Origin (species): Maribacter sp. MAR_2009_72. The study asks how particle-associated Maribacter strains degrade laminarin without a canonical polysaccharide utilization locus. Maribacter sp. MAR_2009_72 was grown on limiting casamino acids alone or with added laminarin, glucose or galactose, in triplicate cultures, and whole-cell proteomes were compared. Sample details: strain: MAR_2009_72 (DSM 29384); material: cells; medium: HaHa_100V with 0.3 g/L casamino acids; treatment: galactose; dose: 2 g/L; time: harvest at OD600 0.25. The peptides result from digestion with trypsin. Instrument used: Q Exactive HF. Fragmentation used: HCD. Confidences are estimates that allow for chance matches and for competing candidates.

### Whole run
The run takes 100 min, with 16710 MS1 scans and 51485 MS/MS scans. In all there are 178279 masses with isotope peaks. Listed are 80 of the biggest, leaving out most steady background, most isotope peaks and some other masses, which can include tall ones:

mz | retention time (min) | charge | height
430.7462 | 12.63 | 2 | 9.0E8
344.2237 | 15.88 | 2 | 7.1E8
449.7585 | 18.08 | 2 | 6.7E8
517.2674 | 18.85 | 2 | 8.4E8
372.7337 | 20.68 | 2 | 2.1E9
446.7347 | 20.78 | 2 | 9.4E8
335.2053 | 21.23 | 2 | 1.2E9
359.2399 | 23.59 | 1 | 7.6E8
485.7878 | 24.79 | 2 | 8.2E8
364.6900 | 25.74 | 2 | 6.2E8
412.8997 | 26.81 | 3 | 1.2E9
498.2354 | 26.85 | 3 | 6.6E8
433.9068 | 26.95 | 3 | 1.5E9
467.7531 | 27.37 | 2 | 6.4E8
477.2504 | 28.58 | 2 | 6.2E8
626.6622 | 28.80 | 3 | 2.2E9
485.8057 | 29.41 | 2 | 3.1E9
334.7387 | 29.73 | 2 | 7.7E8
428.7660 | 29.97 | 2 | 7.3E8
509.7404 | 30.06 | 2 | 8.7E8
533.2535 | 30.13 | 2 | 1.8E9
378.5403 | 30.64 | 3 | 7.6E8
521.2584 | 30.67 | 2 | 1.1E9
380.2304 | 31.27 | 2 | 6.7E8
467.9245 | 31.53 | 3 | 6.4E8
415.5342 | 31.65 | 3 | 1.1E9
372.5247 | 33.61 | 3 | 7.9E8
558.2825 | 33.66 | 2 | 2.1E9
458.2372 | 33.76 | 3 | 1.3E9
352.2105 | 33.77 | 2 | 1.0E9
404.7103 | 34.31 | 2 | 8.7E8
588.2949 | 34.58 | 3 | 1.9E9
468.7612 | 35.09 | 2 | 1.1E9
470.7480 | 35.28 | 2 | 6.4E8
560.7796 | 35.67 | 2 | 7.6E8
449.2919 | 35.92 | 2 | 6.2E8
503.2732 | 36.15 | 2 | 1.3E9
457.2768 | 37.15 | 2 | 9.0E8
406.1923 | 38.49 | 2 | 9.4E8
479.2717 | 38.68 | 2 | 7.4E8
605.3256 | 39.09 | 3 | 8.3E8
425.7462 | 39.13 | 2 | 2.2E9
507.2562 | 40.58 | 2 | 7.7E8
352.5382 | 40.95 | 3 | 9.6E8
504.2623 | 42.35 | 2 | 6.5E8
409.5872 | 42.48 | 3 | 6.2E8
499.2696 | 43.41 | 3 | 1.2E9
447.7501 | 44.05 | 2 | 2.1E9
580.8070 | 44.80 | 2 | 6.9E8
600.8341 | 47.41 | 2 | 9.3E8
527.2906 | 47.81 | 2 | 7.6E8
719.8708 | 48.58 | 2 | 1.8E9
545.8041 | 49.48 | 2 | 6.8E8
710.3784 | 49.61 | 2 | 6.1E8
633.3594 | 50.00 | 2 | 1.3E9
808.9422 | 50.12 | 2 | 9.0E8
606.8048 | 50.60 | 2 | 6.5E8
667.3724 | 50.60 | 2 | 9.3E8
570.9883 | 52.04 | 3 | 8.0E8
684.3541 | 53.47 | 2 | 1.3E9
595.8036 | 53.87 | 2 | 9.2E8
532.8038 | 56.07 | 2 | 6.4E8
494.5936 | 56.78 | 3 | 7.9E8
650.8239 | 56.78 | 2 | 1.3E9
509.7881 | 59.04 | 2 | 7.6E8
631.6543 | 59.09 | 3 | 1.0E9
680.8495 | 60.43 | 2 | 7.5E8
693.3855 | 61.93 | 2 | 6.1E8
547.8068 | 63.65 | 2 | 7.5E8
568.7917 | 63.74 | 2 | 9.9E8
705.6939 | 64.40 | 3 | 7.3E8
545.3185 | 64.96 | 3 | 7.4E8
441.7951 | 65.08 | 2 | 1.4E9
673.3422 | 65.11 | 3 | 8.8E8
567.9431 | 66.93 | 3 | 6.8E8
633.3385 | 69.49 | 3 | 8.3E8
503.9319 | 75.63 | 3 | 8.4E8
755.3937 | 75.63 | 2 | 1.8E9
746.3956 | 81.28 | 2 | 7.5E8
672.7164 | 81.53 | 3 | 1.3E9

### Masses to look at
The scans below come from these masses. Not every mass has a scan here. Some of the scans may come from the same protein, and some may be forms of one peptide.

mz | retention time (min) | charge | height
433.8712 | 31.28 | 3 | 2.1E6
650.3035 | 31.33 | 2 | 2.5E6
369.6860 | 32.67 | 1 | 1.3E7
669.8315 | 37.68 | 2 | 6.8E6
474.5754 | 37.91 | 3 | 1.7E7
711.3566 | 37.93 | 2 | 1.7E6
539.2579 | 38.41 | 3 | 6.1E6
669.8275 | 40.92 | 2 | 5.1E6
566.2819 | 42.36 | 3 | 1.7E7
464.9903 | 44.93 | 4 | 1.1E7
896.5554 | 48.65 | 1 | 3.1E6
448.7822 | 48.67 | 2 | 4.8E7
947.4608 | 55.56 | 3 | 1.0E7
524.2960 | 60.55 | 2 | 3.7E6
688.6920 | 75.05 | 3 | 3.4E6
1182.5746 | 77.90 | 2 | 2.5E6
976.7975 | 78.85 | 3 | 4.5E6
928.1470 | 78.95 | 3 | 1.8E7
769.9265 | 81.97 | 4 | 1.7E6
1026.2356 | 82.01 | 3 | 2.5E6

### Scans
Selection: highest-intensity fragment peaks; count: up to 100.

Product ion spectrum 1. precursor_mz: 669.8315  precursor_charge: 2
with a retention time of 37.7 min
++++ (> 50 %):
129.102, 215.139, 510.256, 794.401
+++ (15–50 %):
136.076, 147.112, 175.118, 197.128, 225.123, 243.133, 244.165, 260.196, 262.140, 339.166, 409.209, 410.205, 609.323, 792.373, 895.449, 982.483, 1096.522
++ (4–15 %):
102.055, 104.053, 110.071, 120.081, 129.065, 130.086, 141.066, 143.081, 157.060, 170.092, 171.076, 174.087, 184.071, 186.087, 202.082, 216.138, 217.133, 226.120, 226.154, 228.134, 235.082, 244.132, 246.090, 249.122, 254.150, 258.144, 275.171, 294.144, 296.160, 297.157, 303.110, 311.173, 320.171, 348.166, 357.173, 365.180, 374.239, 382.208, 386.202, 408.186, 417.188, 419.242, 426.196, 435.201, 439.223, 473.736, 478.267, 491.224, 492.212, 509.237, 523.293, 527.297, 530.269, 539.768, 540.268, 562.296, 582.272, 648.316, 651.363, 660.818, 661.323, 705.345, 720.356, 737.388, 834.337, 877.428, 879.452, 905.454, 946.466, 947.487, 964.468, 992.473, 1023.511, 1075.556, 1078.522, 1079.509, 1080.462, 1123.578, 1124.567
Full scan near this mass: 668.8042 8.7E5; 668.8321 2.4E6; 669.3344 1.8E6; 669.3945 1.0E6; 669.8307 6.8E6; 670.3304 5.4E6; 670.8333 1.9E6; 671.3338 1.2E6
Assigned peaks: 215.139 a2; 794.401 y7; 129.102 y1-18; 510.256 y4; 895.449 y8; 339.166 b3-18; 982.483 y9; 1096.522 y10; 147.112 y1; 262.140 y2; 225.123 b2-18; 409.209 y3; 609.323 y5; 243.133 b2; 186.087 internal GQ; 202.082 internal NS; 130.086 y1-17; 661.323 parent-18(2+)+i; 660.818 parent-18(2+); 102.055 a1; 737.388 y6; 426.196 b4-18; 1079.509 y10-17; 174.087 internal NS-28; 228.134 internal LN; 720.356 y6-17; 184.071 internal NS-18; 120.081 imm(F); 1078.522 y10-18; 244.132 y2-18; 249.122 internal TF; 386.202 internal TGQV; 964.468 y9-18; 357.173 b3; 439.223 y8-18(2+)
Best match: ELNSTGQVTFDK
P(correct): 99%

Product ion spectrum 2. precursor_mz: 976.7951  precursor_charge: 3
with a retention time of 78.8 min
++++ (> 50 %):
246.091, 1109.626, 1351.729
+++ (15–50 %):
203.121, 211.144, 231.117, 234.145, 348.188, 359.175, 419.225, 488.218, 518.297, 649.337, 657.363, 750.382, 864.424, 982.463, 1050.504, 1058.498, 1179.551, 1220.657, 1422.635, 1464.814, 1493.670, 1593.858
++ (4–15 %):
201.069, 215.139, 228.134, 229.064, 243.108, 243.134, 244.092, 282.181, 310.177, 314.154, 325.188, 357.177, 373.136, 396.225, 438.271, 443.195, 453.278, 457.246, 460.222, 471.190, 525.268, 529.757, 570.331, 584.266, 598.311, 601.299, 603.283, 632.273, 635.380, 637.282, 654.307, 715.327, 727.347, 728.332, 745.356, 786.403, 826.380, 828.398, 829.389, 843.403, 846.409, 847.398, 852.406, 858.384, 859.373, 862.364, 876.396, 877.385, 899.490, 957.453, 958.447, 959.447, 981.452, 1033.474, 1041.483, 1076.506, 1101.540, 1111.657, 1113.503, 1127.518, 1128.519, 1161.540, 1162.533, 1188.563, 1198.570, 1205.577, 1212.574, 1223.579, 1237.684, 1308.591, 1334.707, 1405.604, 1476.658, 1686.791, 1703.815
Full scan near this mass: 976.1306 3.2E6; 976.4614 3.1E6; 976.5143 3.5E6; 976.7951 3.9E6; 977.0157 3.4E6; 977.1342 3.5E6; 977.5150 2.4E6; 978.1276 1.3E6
Assigned peaks: 419.225 y4; 1050.504 y9; 359.175 internal MLN; 864.424 y8; 348.188 y3; 1179.551 y10; 518.297 y5; 750.382 y7; 1422.635 y12; 1058.498 b10-18; 234.145 y2; 1493.670 y13; 231.117 b2; 203.121 a2; 649.337 y6; 282.181 internal PIA; 843.403 y15-18(2+); 852.406 y15(2+); 525.268 internal PIANE; 876.396 b8; 1703.815 y15; 959.447 b9-17+i; 745.356 b7; 958.447 b9-17; 1308.591 y11; 654.307 internal PIANEE; 1205.577 b11-18; 859.373 b8-17; 396.225 internal PIAN; 728.332 b7-17; 847.398 y8-17; 957.453 b9-18; 1223.579 b11; 858.384 b8-18; 1033.474 y9-17; 1076.506 b10; 846.409 y8-18; 1161.540 y10-18; 1686.791 y15-17; 727.347 b7-18; 1405.604 y12-17; 373.136 internal NEE
Best match: VMLNGTEMVTFPIANEEWNTMVANSK via the M+2 peak
P(correct): 99%

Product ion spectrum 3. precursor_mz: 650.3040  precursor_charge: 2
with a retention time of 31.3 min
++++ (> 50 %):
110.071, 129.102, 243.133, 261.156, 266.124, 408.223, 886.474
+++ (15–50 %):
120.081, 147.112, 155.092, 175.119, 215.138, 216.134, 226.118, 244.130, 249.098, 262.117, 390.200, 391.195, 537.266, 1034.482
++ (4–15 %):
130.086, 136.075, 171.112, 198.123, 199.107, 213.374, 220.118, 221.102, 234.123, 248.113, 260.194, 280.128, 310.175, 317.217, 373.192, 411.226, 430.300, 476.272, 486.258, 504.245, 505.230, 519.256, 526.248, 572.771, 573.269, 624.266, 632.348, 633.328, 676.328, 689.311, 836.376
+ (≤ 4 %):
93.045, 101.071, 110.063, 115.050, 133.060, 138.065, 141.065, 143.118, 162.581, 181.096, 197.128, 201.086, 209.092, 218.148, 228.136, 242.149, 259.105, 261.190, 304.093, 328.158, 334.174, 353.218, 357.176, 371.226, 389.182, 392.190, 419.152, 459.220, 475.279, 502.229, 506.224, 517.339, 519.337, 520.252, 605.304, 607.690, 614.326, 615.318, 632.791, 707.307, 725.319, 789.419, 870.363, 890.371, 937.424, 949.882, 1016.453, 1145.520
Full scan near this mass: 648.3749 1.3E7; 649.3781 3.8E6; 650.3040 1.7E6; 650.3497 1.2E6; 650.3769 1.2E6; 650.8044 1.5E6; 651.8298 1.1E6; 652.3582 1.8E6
Assigned peaks: 129.102 y1-18; 110.071 imm(H); 266.124 b2; 1034.482 y8; 249.098 b2-17; 147.112 y1; 120.081 imm(F); 136.075 imm(Y); 130.086 y1-17; 248.113 b2-18; 411.226 y3; 689.311 y5; 624.266 internal PTFYD; 526.248 y4; 310.175 y2; 573.269 y9-18(2+)+i; 836.376 y6; 572.771 y9-18(2+); 1145.520 y9-17; 937.424 y7; 101.071 imm(Q)
Best match: HQPTFYDTYK
P(correct): 99%
Source protein: coproporphyrinogen oxidase (SAMN05192545_3252, A0ABY0UWG5, Maribacter dokdonensis)

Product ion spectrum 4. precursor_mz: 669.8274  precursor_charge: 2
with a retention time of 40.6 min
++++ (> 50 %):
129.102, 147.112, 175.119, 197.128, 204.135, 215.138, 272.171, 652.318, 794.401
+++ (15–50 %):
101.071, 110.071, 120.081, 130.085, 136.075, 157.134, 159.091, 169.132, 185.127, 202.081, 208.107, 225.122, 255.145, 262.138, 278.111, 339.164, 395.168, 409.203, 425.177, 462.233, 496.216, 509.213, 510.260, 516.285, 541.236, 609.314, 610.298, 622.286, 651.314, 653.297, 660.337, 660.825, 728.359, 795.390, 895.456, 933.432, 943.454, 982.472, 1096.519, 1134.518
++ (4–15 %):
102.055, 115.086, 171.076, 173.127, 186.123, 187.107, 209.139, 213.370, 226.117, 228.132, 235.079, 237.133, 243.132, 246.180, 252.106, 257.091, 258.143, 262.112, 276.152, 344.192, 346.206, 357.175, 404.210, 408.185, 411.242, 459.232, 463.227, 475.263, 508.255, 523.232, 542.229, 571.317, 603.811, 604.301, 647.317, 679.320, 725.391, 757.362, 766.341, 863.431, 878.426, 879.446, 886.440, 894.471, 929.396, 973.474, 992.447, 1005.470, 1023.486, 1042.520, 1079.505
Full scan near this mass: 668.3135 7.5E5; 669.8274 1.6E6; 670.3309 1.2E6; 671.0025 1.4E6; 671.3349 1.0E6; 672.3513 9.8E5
Same precursor as scan 1, but 3 min later. Shared peaks include scan 1's y2, y3, y4, y5, y7, y8, y9 and y10.
Assigned peaks: 129.102 y1-18; 215.138 a2; 147.112 y1; 794.401 y7; 120.081 imm(F); 510.260 y4; 895.456 y8; 130.085 y1-17; 225.122 b2-18; 982.472 y9; 409.203 y3; 1096.519 y10; 262.138 y2; 609.314 y5; 660.825 parent-18(2+); 339.164 b3-18; 101.071 imm(Q); 878.426 y8-17; 102.055 a1; 1079.505 y10-17; 243.132 b2; 357.175 b3
Best match: ELNSTGQVTFDK
P(correct): 90%

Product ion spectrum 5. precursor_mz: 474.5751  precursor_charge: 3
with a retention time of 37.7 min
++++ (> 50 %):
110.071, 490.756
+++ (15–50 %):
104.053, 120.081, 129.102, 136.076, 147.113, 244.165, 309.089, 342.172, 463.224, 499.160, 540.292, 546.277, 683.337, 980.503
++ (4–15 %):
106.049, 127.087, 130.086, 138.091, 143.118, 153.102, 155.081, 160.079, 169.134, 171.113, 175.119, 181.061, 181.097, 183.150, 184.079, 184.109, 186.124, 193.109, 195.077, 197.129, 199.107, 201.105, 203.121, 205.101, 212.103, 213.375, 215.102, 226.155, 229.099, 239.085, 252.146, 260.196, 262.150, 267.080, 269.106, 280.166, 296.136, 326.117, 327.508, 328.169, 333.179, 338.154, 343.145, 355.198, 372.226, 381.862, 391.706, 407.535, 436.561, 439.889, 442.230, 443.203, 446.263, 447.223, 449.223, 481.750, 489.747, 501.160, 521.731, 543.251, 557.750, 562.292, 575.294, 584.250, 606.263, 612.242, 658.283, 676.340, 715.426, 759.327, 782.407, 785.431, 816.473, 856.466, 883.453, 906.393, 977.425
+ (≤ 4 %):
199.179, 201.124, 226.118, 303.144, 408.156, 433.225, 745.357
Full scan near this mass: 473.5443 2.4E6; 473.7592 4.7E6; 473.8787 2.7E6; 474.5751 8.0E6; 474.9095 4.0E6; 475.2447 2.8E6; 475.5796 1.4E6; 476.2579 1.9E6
Assigned peaks: 490.756 y8(2+); 110.071 imm(H); 104.053 imm(M); 546.277 y4; 342.172 y5(2+); 683.337 y5; 980.503 y8; 540.292 y9(2+); 175.119 y1; 782.407 y6; 201.105 internal PM-28; 229.099 internal PM; 883.453 y7; 442.230 y7(2+); 199.107 internal PT; 391.706 y6(2+); 171.113 internal PT-28; 212.103 b2; 328.169 internal PMV; 181.097 internal PT-18; 195.077 b2-17; 326.117 b3-17; 436.561 y11(3+); 481.750 y8-18(2+); 169.134 internal VP-28; 343.145 b3; 184.109 a2; 197.129 internal VP; 433.225 y7-18(2+); 201.124 internal TV
Best match: NPMVPTVHANWR
P(correct): 99%
Source protein: coproporphyrinogen oxidase (SAMN05192545_3252, A0ABY0UWG5, Maribacter dokdonensis)
Another precursor seems to contribute: HMDDIMTGHFSK, charge 3, m/z 473.54; its peaks: 147.113 y1; 269.106 b2; 499.160 b4; 575.294 y5; 612.242 b5; 676.340 y6

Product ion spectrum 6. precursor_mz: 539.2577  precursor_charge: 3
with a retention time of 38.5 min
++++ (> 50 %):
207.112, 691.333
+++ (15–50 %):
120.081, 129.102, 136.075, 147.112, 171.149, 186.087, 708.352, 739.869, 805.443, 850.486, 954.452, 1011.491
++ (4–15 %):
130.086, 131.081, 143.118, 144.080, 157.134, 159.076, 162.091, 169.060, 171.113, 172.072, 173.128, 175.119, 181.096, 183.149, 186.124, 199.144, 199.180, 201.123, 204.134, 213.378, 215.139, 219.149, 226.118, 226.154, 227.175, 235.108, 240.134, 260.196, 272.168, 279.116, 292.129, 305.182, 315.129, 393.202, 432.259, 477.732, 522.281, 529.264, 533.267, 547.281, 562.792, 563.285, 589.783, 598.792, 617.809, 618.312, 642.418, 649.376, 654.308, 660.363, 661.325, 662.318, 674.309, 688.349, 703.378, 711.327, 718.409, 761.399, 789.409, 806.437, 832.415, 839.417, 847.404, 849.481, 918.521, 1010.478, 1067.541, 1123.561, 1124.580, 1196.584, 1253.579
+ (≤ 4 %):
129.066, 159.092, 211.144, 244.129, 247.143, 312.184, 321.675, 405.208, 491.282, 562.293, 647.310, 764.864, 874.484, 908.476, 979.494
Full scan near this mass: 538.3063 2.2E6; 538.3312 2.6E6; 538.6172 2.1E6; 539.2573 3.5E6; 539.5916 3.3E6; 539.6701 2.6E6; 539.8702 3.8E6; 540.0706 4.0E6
Assigned peaks: 207.112 a2; 691.333 y13(2+); 129.102 y1-18; 120.081 imm(F); 147.112 y1; 954.452 y9; 711.327 y7; 292.129 b3; 315.129 internal GQE; 130.086 y1-17; 235.108 b2; 204.134 y2; 839.417 y8; 662.318 b6; 305.182 y3; 186.124 y2-18; 598.792 y11(2+); 654.308 y6; 1196.584 y11; 1067.541 y10; 477.732 y9(2+); 589.783 y11-18(2+); 764.864 y14(2+)
Best match: SFGQEIDKGDSFTGK
P(correct): 99%
Another precursor seems to contribute: SAISNLSLGSK, charge 2, m/z 538.80; its peaks: 159.076 b2; 491.282 y5; 718.409 y7; 805.443 y8; 918.521 y9

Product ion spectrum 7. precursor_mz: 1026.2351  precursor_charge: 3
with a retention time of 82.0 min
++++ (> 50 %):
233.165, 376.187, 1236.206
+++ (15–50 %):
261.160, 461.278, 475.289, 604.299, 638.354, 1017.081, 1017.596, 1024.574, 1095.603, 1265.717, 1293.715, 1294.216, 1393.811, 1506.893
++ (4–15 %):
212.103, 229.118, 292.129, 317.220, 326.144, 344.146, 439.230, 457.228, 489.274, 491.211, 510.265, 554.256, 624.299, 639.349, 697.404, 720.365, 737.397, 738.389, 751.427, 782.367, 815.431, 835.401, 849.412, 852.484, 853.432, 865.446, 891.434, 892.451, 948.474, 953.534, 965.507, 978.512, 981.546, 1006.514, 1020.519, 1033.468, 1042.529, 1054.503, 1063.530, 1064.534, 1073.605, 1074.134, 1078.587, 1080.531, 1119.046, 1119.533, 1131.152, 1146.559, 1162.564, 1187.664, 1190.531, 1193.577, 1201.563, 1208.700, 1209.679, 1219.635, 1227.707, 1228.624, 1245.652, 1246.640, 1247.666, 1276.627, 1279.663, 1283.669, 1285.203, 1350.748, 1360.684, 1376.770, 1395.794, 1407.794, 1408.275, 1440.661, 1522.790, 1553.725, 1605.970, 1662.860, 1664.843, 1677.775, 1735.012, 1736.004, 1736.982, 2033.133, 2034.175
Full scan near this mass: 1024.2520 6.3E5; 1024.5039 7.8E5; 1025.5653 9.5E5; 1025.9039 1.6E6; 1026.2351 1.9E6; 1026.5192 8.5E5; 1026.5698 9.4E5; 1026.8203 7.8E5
Assigned peaks: 376.187 b3; 233.165 a2; 1236.206 y24(2+); 261.160 b2; 1265.717 y13; 1294.216 y25(2+)+i; 1095.603 y11; 1293.715 y25(2+); 461.278 a4; 1024.574 y10; 1393.811 y14; 604.299 b5; 475.289 y5; 638.354 y6; 1017.081 y20(2+); 1506.893 y15; 953.534 y9; 229.118 internal LD; 344.146 internal DID; 1736.004 y17+i; 439.230 internal PNNI; 326.144 internal PNN; 751.427 y7; 1735.012 y17; 852.484 y8; 1227.707 y24-17(2+); 1078.587 y11-17; 1208.700 y12; 212.103 internal PN; 1605.970 y16; 1407.794 y27(2+); 457.228 internal LDID; 317.220 y3; 1042.529 b9; 489.274 b4; 1376.770 y14-17; 1187.664 y23(2+); 1285.203 y25-17(2+); 1664.843 b15-17; 697.404 y14(2+); 981.546 b18-18(2+)
Best match: FLDIDPNNIANIEVLKGLAATTLYGTLGK via the M+2 peak
P(correct): 98%

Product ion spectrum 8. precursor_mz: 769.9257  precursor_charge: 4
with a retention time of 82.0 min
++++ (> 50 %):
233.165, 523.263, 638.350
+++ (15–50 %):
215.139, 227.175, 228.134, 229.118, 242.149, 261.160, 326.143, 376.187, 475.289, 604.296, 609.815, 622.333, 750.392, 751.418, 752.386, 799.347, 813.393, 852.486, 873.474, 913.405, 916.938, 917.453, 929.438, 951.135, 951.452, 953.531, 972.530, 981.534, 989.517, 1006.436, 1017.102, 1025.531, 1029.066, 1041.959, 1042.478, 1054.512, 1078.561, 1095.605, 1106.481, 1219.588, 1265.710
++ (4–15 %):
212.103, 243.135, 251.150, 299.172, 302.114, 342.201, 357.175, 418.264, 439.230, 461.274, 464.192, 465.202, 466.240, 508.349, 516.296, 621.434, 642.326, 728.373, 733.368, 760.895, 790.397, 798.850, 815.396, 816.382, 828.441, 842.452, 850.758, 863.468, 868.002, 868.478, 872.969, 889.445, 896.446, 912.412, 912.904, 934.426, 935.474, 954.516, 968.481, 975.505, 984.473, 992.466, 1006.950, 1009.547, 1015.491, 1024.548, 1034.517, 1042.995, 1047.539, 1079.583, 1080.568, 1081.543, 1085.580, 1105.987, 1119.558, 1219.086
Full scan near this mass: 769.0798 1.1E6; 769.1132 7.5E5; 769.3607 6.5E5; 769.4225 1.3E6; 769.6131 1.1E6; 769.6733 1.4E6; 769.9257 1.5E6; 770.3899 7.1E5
Assigned peaks: 638.350 y6; 233.165 a2; 929.438 b8; 261.160 b2; 376.187 b3; 475.289 y5; 1265.710 y13; 604.296 b5; 852.486 y8; 1095.605 y11; 953.531 y9; 242.149 internal GLA; 981.534 b18-18(2+); 868.002 y17(2+); 299.172 internal NIA; 342.201 internal LDI; 439.230 internal PNNI; 815.396 b7; 357.175 internal NIE; 912.412 b8-17; 418.264 y4
Best match: FLDIDPNNIANIEVLKGLAATTLYGTLGK via the M+2 peak
P(correct): 95%

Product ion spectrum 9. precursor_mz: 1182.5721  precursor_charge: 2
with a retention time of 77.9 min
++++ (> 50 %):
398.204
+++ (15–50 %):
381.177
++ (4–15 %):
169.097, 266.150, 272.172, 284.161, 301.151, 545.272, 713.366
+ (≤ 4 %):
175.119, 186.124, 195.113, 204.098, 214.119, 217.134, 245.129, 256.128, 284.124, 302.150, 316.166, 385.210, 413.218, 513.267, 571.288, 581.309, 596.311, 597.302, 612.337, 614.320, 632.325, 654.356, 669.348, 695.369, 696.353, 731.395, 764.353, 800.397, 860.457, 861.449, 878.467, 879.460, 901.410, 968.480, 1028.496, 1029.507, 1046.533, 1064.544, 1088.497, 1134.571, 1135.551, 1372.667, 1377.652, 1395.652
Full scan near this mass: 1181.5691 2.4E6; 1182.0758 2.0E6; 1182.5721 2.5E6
Assigned peaks: no ion series assigned
Best match: unidentified
Part of the spectrum fits: TSLTTQVFWDTNPASPAFPPAN, charge 2, m/z 1181.58; its peaks: 204.098 y2; 301.151 y3; 398.204 y4; 545.272 y5; 632.325 b6; 713.366 y7; 731.395 b7; 800.397 y8; 878.467 b8; 968.480 y10; 1064.544 b9

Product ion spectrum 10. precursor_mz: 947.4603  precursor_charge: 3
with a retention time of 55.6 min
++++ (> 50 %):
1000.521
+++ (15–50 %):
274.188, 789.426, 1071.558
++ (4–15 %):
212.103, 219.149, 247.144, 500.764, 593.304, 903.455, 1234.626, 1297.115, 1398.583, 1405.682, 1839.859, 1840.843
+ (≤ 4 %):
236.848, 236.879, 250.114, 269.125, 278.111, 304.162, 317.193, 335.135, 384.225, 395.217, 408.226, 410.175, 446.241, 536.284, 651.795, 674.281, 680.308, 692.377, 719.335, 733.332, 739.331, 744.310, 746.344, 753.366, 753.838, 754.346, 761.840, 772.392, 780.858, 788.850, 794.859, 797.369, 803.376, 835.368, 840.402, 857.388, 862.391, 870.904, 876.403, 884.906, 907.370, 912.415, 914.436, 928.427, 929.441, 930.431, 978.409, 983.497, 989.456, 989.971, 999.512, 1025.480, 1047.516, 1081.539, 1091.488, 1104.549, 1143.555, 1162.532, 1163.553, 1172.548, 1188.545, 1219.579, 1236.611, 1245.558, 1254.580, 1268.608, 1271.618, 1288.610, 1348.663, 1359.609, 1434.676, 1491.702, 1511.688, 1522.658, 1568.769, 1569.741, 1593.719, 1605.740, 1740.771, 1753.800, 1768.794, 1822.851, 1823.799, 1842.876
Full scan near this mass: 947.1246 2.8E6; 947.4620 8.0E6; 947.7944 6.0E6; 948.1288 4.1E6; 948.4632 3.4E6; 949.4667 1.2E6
Assigned peaks: 1000.521 y9; 789.426 y7; 1071.558 y10; 212.103 internal PN; 219.149 a2; 903.455 y8; 500.764 y9(2+); 593.304 y5; 1840.843 y17; 1234.626 y11; 1297.115 y24(2+); 1839.859 b17; 1405.682 y13; 247.144 b2; 884.906 b16(2+); 395.217 y7(2+); 335.135 internal YGN; 317.193 y3; 1271.618 b12; 1348.663 y12; 803.376 b15(2+); 983.497 y9-17; 1605.740 b15; 1188.545 b22-18(2+); 446.241 y4; 304.162 b3; 1434.676 b13; 1768.794 b16; 1288.610 b24-18(2+); 999.512 b9; 1081.539 y20(2+); 989.456 y18(2+); 692.377 y6; 1268.608 y23(2+); 912.415 y17-17(2+); 536.284 y10(2+); 1491.702 b14; 410.175 internal HSGQ; 876.403 b16-17(2+); 840.402 y15-17(2+); 1568.769 y14; 269.125 internal GPN; 1753.800 y16; 746.344 b14(2+); 408.226 internal PNPV; 1143.555 b11; 1254.580 b12-17; 794.859 b15-17(2+); 772.392 y7-17; 278.111 internal NY
Best match: VFGPNYALHSGQYGNYAPNPVFEAAR via the M+1 peak
P(correct): 99%

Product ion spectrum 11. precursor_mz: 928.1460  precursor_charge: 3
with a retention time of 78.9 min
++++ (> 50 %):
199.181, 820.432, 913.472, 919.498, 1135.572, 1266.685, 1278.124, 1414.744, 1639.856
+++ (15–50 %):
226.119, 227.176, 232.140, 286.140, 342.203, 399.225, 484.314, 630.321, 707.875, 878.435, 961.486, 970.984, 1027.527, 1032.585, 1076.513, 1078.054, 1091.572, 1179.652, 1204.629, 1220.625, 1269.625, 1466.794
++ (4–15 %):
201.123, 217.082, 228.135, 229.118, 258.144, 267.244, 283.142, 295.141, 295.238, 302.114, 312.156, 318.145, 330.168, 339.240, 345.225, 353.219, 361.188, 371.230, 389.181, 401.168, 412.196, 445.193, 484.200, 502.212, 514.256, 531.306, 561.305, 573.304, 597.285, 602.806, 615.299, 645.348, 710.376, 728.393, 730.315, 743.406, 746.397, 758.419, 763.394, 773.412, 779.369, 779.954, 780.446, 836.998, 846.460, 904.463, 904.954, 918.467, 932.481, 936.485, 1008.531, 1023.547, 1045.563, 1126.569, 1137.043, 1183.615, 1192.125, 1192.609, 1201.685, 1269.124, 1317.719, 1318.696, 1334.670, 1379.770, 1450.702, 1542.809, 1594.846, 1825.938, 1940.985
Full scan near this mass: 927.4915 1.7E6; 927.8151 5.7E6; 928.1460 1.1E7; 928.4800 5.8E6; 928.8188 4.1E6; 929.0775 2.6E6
Assigned peaks: 199.181 a2; 1414.744 y12; 913.472 y15(2+); 1639.856 y14; 820.432 y14(2+); 1278.124 y22(2+); 1135.572 y19(2+); 286.140 internal LDG; 226.119 internal PQ; 961.486 y8; 1076.513 y9; 707.875 y12(2+); 227.176 b2; 1078.054 y18(2+); 970.984 y16(2+); 399.225 b4; 1220.625 y21(2+); 1027.527 y17(2+); 342.203 b3; 232.140 y2; 1269.625 y22-17(2+); 763.394 y13-17(2+); 401.168 internal DGLD; 746.397 y6; 904.954 y15-17(2+); 445.193 internal DTID; 1126.569 y19-18(2+); 229.118 internal LD; 371.230 a4; 602.806 y10(2+); 330.168 internal LDT; 1542.809 y13; 710.376 b7-18; 345.225 y3; 1334.670 y23(2+); 1825.938 y15; 339.240 internal PLK; 645.348 y5; 1940.985 y16; 531.306 y4; 201.123 internal LD-28; 217.082 internal DT; 728.393 b7; 412.196 internal WPQ; 1269.124 y22-18(2+); 312.156 internal LDT-18; 302.114 internal DW; 904.463 y15-18(2+)
Best match: LLDGLDTIDWPQPLKDSQTNWIGR via the M+1 peak
P(correct): 99%

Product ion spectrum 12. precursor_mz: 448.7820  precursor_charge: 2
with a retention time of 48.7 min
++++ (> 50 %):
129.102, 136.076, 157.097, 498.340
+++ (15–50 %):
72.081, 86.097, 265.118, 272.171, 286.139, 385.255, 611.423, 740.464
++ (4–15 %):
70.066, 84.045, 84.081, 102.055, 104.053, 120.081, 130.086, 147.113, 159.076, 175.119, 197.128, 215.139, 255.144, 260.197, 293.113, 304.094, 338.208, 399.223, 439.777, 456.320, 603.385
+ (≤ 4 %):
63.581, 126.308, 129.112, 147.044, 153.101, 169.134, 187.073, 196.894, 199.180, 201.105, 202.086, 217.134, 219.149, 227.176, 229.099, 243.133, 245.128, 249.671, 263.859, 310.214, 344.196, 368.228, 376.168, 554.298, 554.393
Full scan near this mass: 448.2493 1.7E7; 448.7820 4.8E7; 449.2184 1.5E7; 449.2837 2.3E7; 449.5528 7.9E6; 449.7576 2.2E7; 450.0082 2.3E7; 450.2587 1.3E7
Assigned peaks: 129.102 a2; 498.340 y4; 157.097 b2; 86.097 imm(L/I); 272.171 y2; 385.255 y3; 72.081 imm(V); 611.423 y5; 286.139 b3; 740.464 y6; 102.055 imm(E); 70.066 imm(P); 215.139 internal EI-28; 175.119 y1; 255.144 y2-17; 439.777 parent-18(2+); 399.223 b4; 84.045 imm(E-18); 227.176 internal II; 243.133 internal EI; 249.671 y4(2+); 368.228 y3-17; 199.180 internal II-28; 129.112 imm(R)
Best match: GVEIILPR
P(correct): 99%

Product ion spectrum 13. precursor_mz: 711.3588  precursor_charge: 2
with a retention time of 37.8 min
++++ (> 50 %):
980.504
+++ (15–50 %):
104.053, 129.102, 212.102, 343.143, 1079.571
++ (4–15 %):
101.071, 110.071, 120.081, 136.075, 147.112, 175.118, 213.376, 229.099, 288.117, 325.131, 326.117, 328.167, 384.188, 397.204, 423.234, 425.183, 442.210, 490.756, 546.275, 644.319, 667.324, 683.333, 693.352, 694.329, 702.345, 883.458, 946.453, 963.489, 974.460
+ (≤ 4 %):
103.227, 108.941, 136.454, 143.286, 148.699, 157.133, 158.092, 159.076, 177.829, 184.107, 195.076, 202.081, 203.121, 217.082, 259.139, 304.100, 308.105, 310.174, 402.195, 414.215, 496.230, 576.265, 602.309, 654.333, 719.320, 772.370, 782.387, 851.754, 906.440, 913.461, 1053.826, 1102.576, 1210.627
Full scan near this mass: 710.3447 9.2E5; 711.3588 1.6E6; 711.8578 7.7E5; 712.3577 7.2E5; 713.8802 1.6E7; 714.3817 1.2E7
The same neutral mass as scan 5, at another charge and at about the same time. The peaks in common include scan 5's b2, b3, y1, y4, y5, y7, y8 and y8(2+).
Assigned peaks: 980.504 y8; 343.143 b3; 212.102 b2; 104.053 imm(M); 1079.571 y9; 326.117 b3-17; 175.118 y1; 490.756 y8(2+); 110.071 imm(H); 325.131 b3-18; 683.333 y5; 442.210 b4; 425.183 b4-17; 546.275 y4; 702.345 parent-18(2+); 229.099 internal PM; 328.167 internal PMV; 883.458 y7; 963.489 y8-17; 414.215 a4; 1210.627 y10; 195.076 b2-17; 184.107 a2; 654.333 y11(2+); 158.092 y1-17
Best match: NPMVPTVHANWR
P(correct): 99%
Source protein: coproporphyrinogen oxidase (SAMN05192545_3252, A0ABY0UWG5, Maribacter dokdonensis)

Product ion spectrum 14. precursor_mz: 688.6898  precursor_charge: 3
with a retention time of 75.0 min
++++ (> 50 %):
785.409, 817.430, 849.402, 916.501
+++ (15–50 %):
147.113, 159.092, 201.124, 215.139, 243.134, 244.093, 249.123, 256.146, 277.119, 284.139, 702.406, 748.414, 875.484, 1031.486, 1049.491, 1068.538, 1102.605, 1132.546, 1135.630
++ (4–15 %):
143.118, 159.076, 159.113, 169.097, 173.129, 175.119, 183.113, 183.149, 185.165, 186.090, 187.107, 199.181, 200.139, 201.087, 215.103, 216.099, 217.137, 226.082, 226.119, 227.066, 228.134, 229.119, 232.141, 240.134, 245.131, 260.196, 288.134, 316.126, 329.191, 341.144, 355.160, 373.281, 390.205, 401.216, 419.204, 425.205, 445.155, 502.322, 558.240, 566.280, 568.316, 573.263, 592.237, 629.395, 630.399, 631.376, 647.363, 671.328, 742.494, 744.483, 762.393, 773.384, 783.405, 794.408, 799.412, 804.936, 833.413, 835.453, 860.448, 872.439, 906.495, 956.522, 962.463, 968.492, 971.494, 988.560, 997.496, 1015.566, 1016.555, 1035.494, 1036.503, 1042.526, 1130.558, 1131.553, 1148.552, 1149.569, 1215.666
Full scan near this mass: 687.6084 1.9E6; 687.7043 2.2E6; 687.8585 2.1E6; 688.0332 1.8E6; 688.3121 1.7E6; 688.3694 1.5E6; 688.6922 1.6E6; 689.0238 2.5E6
Assigned peaks: 817.430 y7; 916.501 y8; 249.123 a2; 702.406 y6; 159.092 imm(W); 277.119 b2; 147.113 y1; 1049.491 b8; 1031.486 b8-18; 1102.605 y10; 631.376 y5; 260.196 y2; 445.155 internal DAEE; 1148.552 b9; 592.237 b4; 573.263 internal EWEK; 962.463 b7; 1015.566 y9; 373.281 y3; 1131.553 b9-17; 566.280 b9-17(2+); 502.322 y4; 1215.666 y11; 1130.558 b9-18; 799.412 y7-18
Best match: FEWEKEISVVDAEELLK
P(correct): 99%

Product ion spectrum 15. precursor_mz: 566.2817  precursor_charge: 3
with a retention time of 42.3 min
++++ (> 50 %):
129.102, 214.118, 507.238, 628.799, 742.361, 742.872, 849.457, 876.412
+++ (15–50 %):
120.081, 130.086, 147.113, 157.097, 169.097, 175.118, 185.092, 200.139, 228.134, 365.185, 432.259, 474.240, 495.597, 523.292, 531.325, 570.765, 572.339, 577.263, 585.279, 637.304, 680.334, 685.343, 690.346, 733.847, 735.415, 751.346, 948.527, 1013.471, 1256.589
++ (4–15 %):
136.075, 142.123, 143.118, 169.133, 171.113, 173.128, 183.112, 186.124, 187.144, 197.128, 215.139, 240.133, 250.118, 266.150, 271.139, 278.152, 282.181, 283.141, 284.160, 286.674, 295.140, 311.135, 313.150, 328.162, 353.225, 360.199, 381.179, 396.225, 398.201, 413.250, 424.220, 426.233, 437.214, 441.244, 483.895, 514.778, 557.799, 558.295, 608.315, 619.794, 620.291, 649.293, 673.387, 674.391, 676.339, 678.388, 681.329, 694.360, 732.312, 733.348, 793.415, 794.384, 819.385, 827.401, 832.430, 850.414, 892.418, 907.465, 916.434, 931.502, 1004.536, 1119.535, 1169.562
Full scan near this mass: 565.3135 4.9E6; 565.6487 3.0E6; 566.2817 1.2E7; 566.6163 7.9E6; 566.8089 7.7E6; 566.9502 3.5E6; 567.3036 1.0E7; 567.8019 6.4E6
Assigned peaks: 628.799 y12(2+); 129.102 y1-18; 507.238 y9(2+); 876.412 y8; 742.361 y14(2+); 214.118 b3; 147.113 y1; 577.263 y5; 1013.471 y9; 365.185 y3; 685.343 y13(2+); 130.086 y1-17; 733.847 y14-17(2+); 690.346 y6; 585.279 y11(2+); 1256.589 y12; 620.291 y12-17(2+); 328.162 b4; 186.124 a3; 278.152 y2; 819.385 y7; 311.135 b4-17; 424.220 b5-17; 441.244 b5; 619.794 y12-18(2+); 1169.562 y11; 437.214 internal HGEL; 271.139 internal GVN; 676.339 y13-18(2+); 413.250 a5
Best match: GGVNISGVHGELPDSMK
P(correct): 99%
Source protein: coproporphyrinogen oxidase (SAMN05192545_3252, A0ABY0UWG5, Maribacter dokdonensis)

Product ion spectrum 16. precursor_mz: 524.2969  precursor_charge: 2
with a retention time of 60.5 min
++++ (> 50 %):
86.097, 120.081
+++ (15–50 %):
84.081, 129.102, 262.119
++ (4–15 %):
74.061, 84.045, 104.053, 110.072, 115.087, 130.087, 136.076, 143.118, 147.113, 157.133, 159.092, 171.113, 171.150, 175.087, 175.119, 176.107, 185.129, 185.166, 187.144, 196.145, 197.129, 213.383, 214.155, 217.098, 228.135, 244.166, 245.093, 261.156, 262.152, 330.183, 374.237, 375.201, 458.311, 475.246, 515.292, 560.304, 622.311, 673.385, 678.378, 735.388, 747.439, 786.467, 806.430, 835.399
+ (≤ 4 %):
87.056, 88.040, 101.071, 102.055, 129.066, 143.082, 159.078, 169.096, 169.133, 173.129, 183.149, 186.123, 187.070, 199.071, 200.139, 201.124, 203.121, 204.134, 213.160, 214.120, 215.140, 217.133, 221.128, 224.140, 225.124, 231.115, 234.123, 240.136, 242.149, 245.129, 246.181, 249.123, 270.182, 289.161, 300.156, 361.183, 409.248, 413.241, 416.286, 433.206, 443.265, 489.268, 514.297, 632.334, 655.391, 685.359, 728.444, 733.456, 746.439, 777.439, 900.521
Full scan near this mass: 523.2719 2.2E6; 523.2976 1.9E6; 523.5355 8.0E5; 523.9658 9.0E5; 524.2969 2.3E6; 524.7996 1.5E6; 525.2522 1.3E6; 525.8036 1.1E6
Assigned peaks: 86.097 imm(L/I); 120.081 imm(F); 129.102 y1-18; 262.119 b2; 84.081 imm(K-17); 560.304 y5; 673.385 y6; 147.113 y1; 157.133 internal LA-28; 261.156 y2; 786.467 y7; 515.292 parent-18(2+); 130.087 y1-17; 245.093 b2-17; 374.237 y3; 185.129 internal LA; 375.201 b3; 228.135 internal NL; 187.070 internal AD; 200.139 internal NL-28; 489.268 y4; 234.123 a2; 300.156 internal LAD; 88.040 imm(D); 87.056 imm(N); 159.078 internal AD-28; 413.241 internal LLAD; 900.521 y8
Best match: FNLLADLNK
P(correct): 99%

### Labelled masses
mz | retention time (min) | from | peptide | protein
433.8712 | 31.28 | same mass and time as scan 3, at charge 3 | HQPTFYDTYK | coproporphyrinogen oxidase (A0ABY0UWG5)
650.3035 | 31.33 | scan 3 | HQPTFYDTYK | coproporphyrinogen oxidase (A0ABY0UWG5)
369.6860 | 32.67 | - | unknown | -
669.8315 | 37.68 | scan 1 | ELNSTGQVTFDK | -
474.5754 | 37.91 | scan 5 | NPMVPTVHANWR | coproporphyrinogen oxidase (A0ABY0UWG5)
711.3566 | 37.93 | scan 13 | NPMVPTVHANWR | coproporphyrinogen oxidase (A0ABY0UWG5)
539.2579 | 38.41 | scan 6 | SFGQEIDKGDSFTGK | -
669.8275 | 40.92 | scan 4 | ELNSTGQVTFDK | -
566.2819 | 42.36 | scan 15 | GGVNISGVHGELPDSMK | coproporphyrinogen oxidase (A0ABY0UWG5)
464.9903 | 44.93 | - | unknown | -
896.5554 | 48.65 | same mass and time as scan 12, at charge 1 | GVEIILPR | -
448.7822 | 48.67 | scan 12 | GVEIILPR | -
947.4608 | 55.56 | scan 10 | VFGPNYALHSGQYGNYAPNPVFEAAR via the M+1 peak | -
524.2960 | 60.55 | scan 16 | FNLLADLNK | -
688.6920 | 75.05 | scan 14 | FEWEKEISVVDAEELLK | -
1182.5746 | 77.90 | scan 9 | unknown | -
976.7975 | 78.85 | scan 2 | VMLNGTEMVTFPIANEEWNTMVANSK via the M+2 peak | -
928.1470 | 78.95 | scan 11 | LLDGLDTIDWPQPLKDSQTNWIGR via the M+1 peak | -
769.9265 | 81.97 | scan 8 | FLDIDPNNIANIEVLKGLAATTLYGTLGK via the M+2 peak | -
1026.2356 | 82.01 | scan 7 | FLDIDPNNIANIEVLKGLAATTLYGTLGK via the M+2 peak | -

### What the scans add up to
- Scans 3, 5, 13 and 15: 3 peptides of coproporphyrinogen oxidase (SAMN05192545_3252, A0ABY0UWG5, Maribacter dokdonensis). These scans cover residues 56-72, 95-106 and 152-161 of its 300 residues.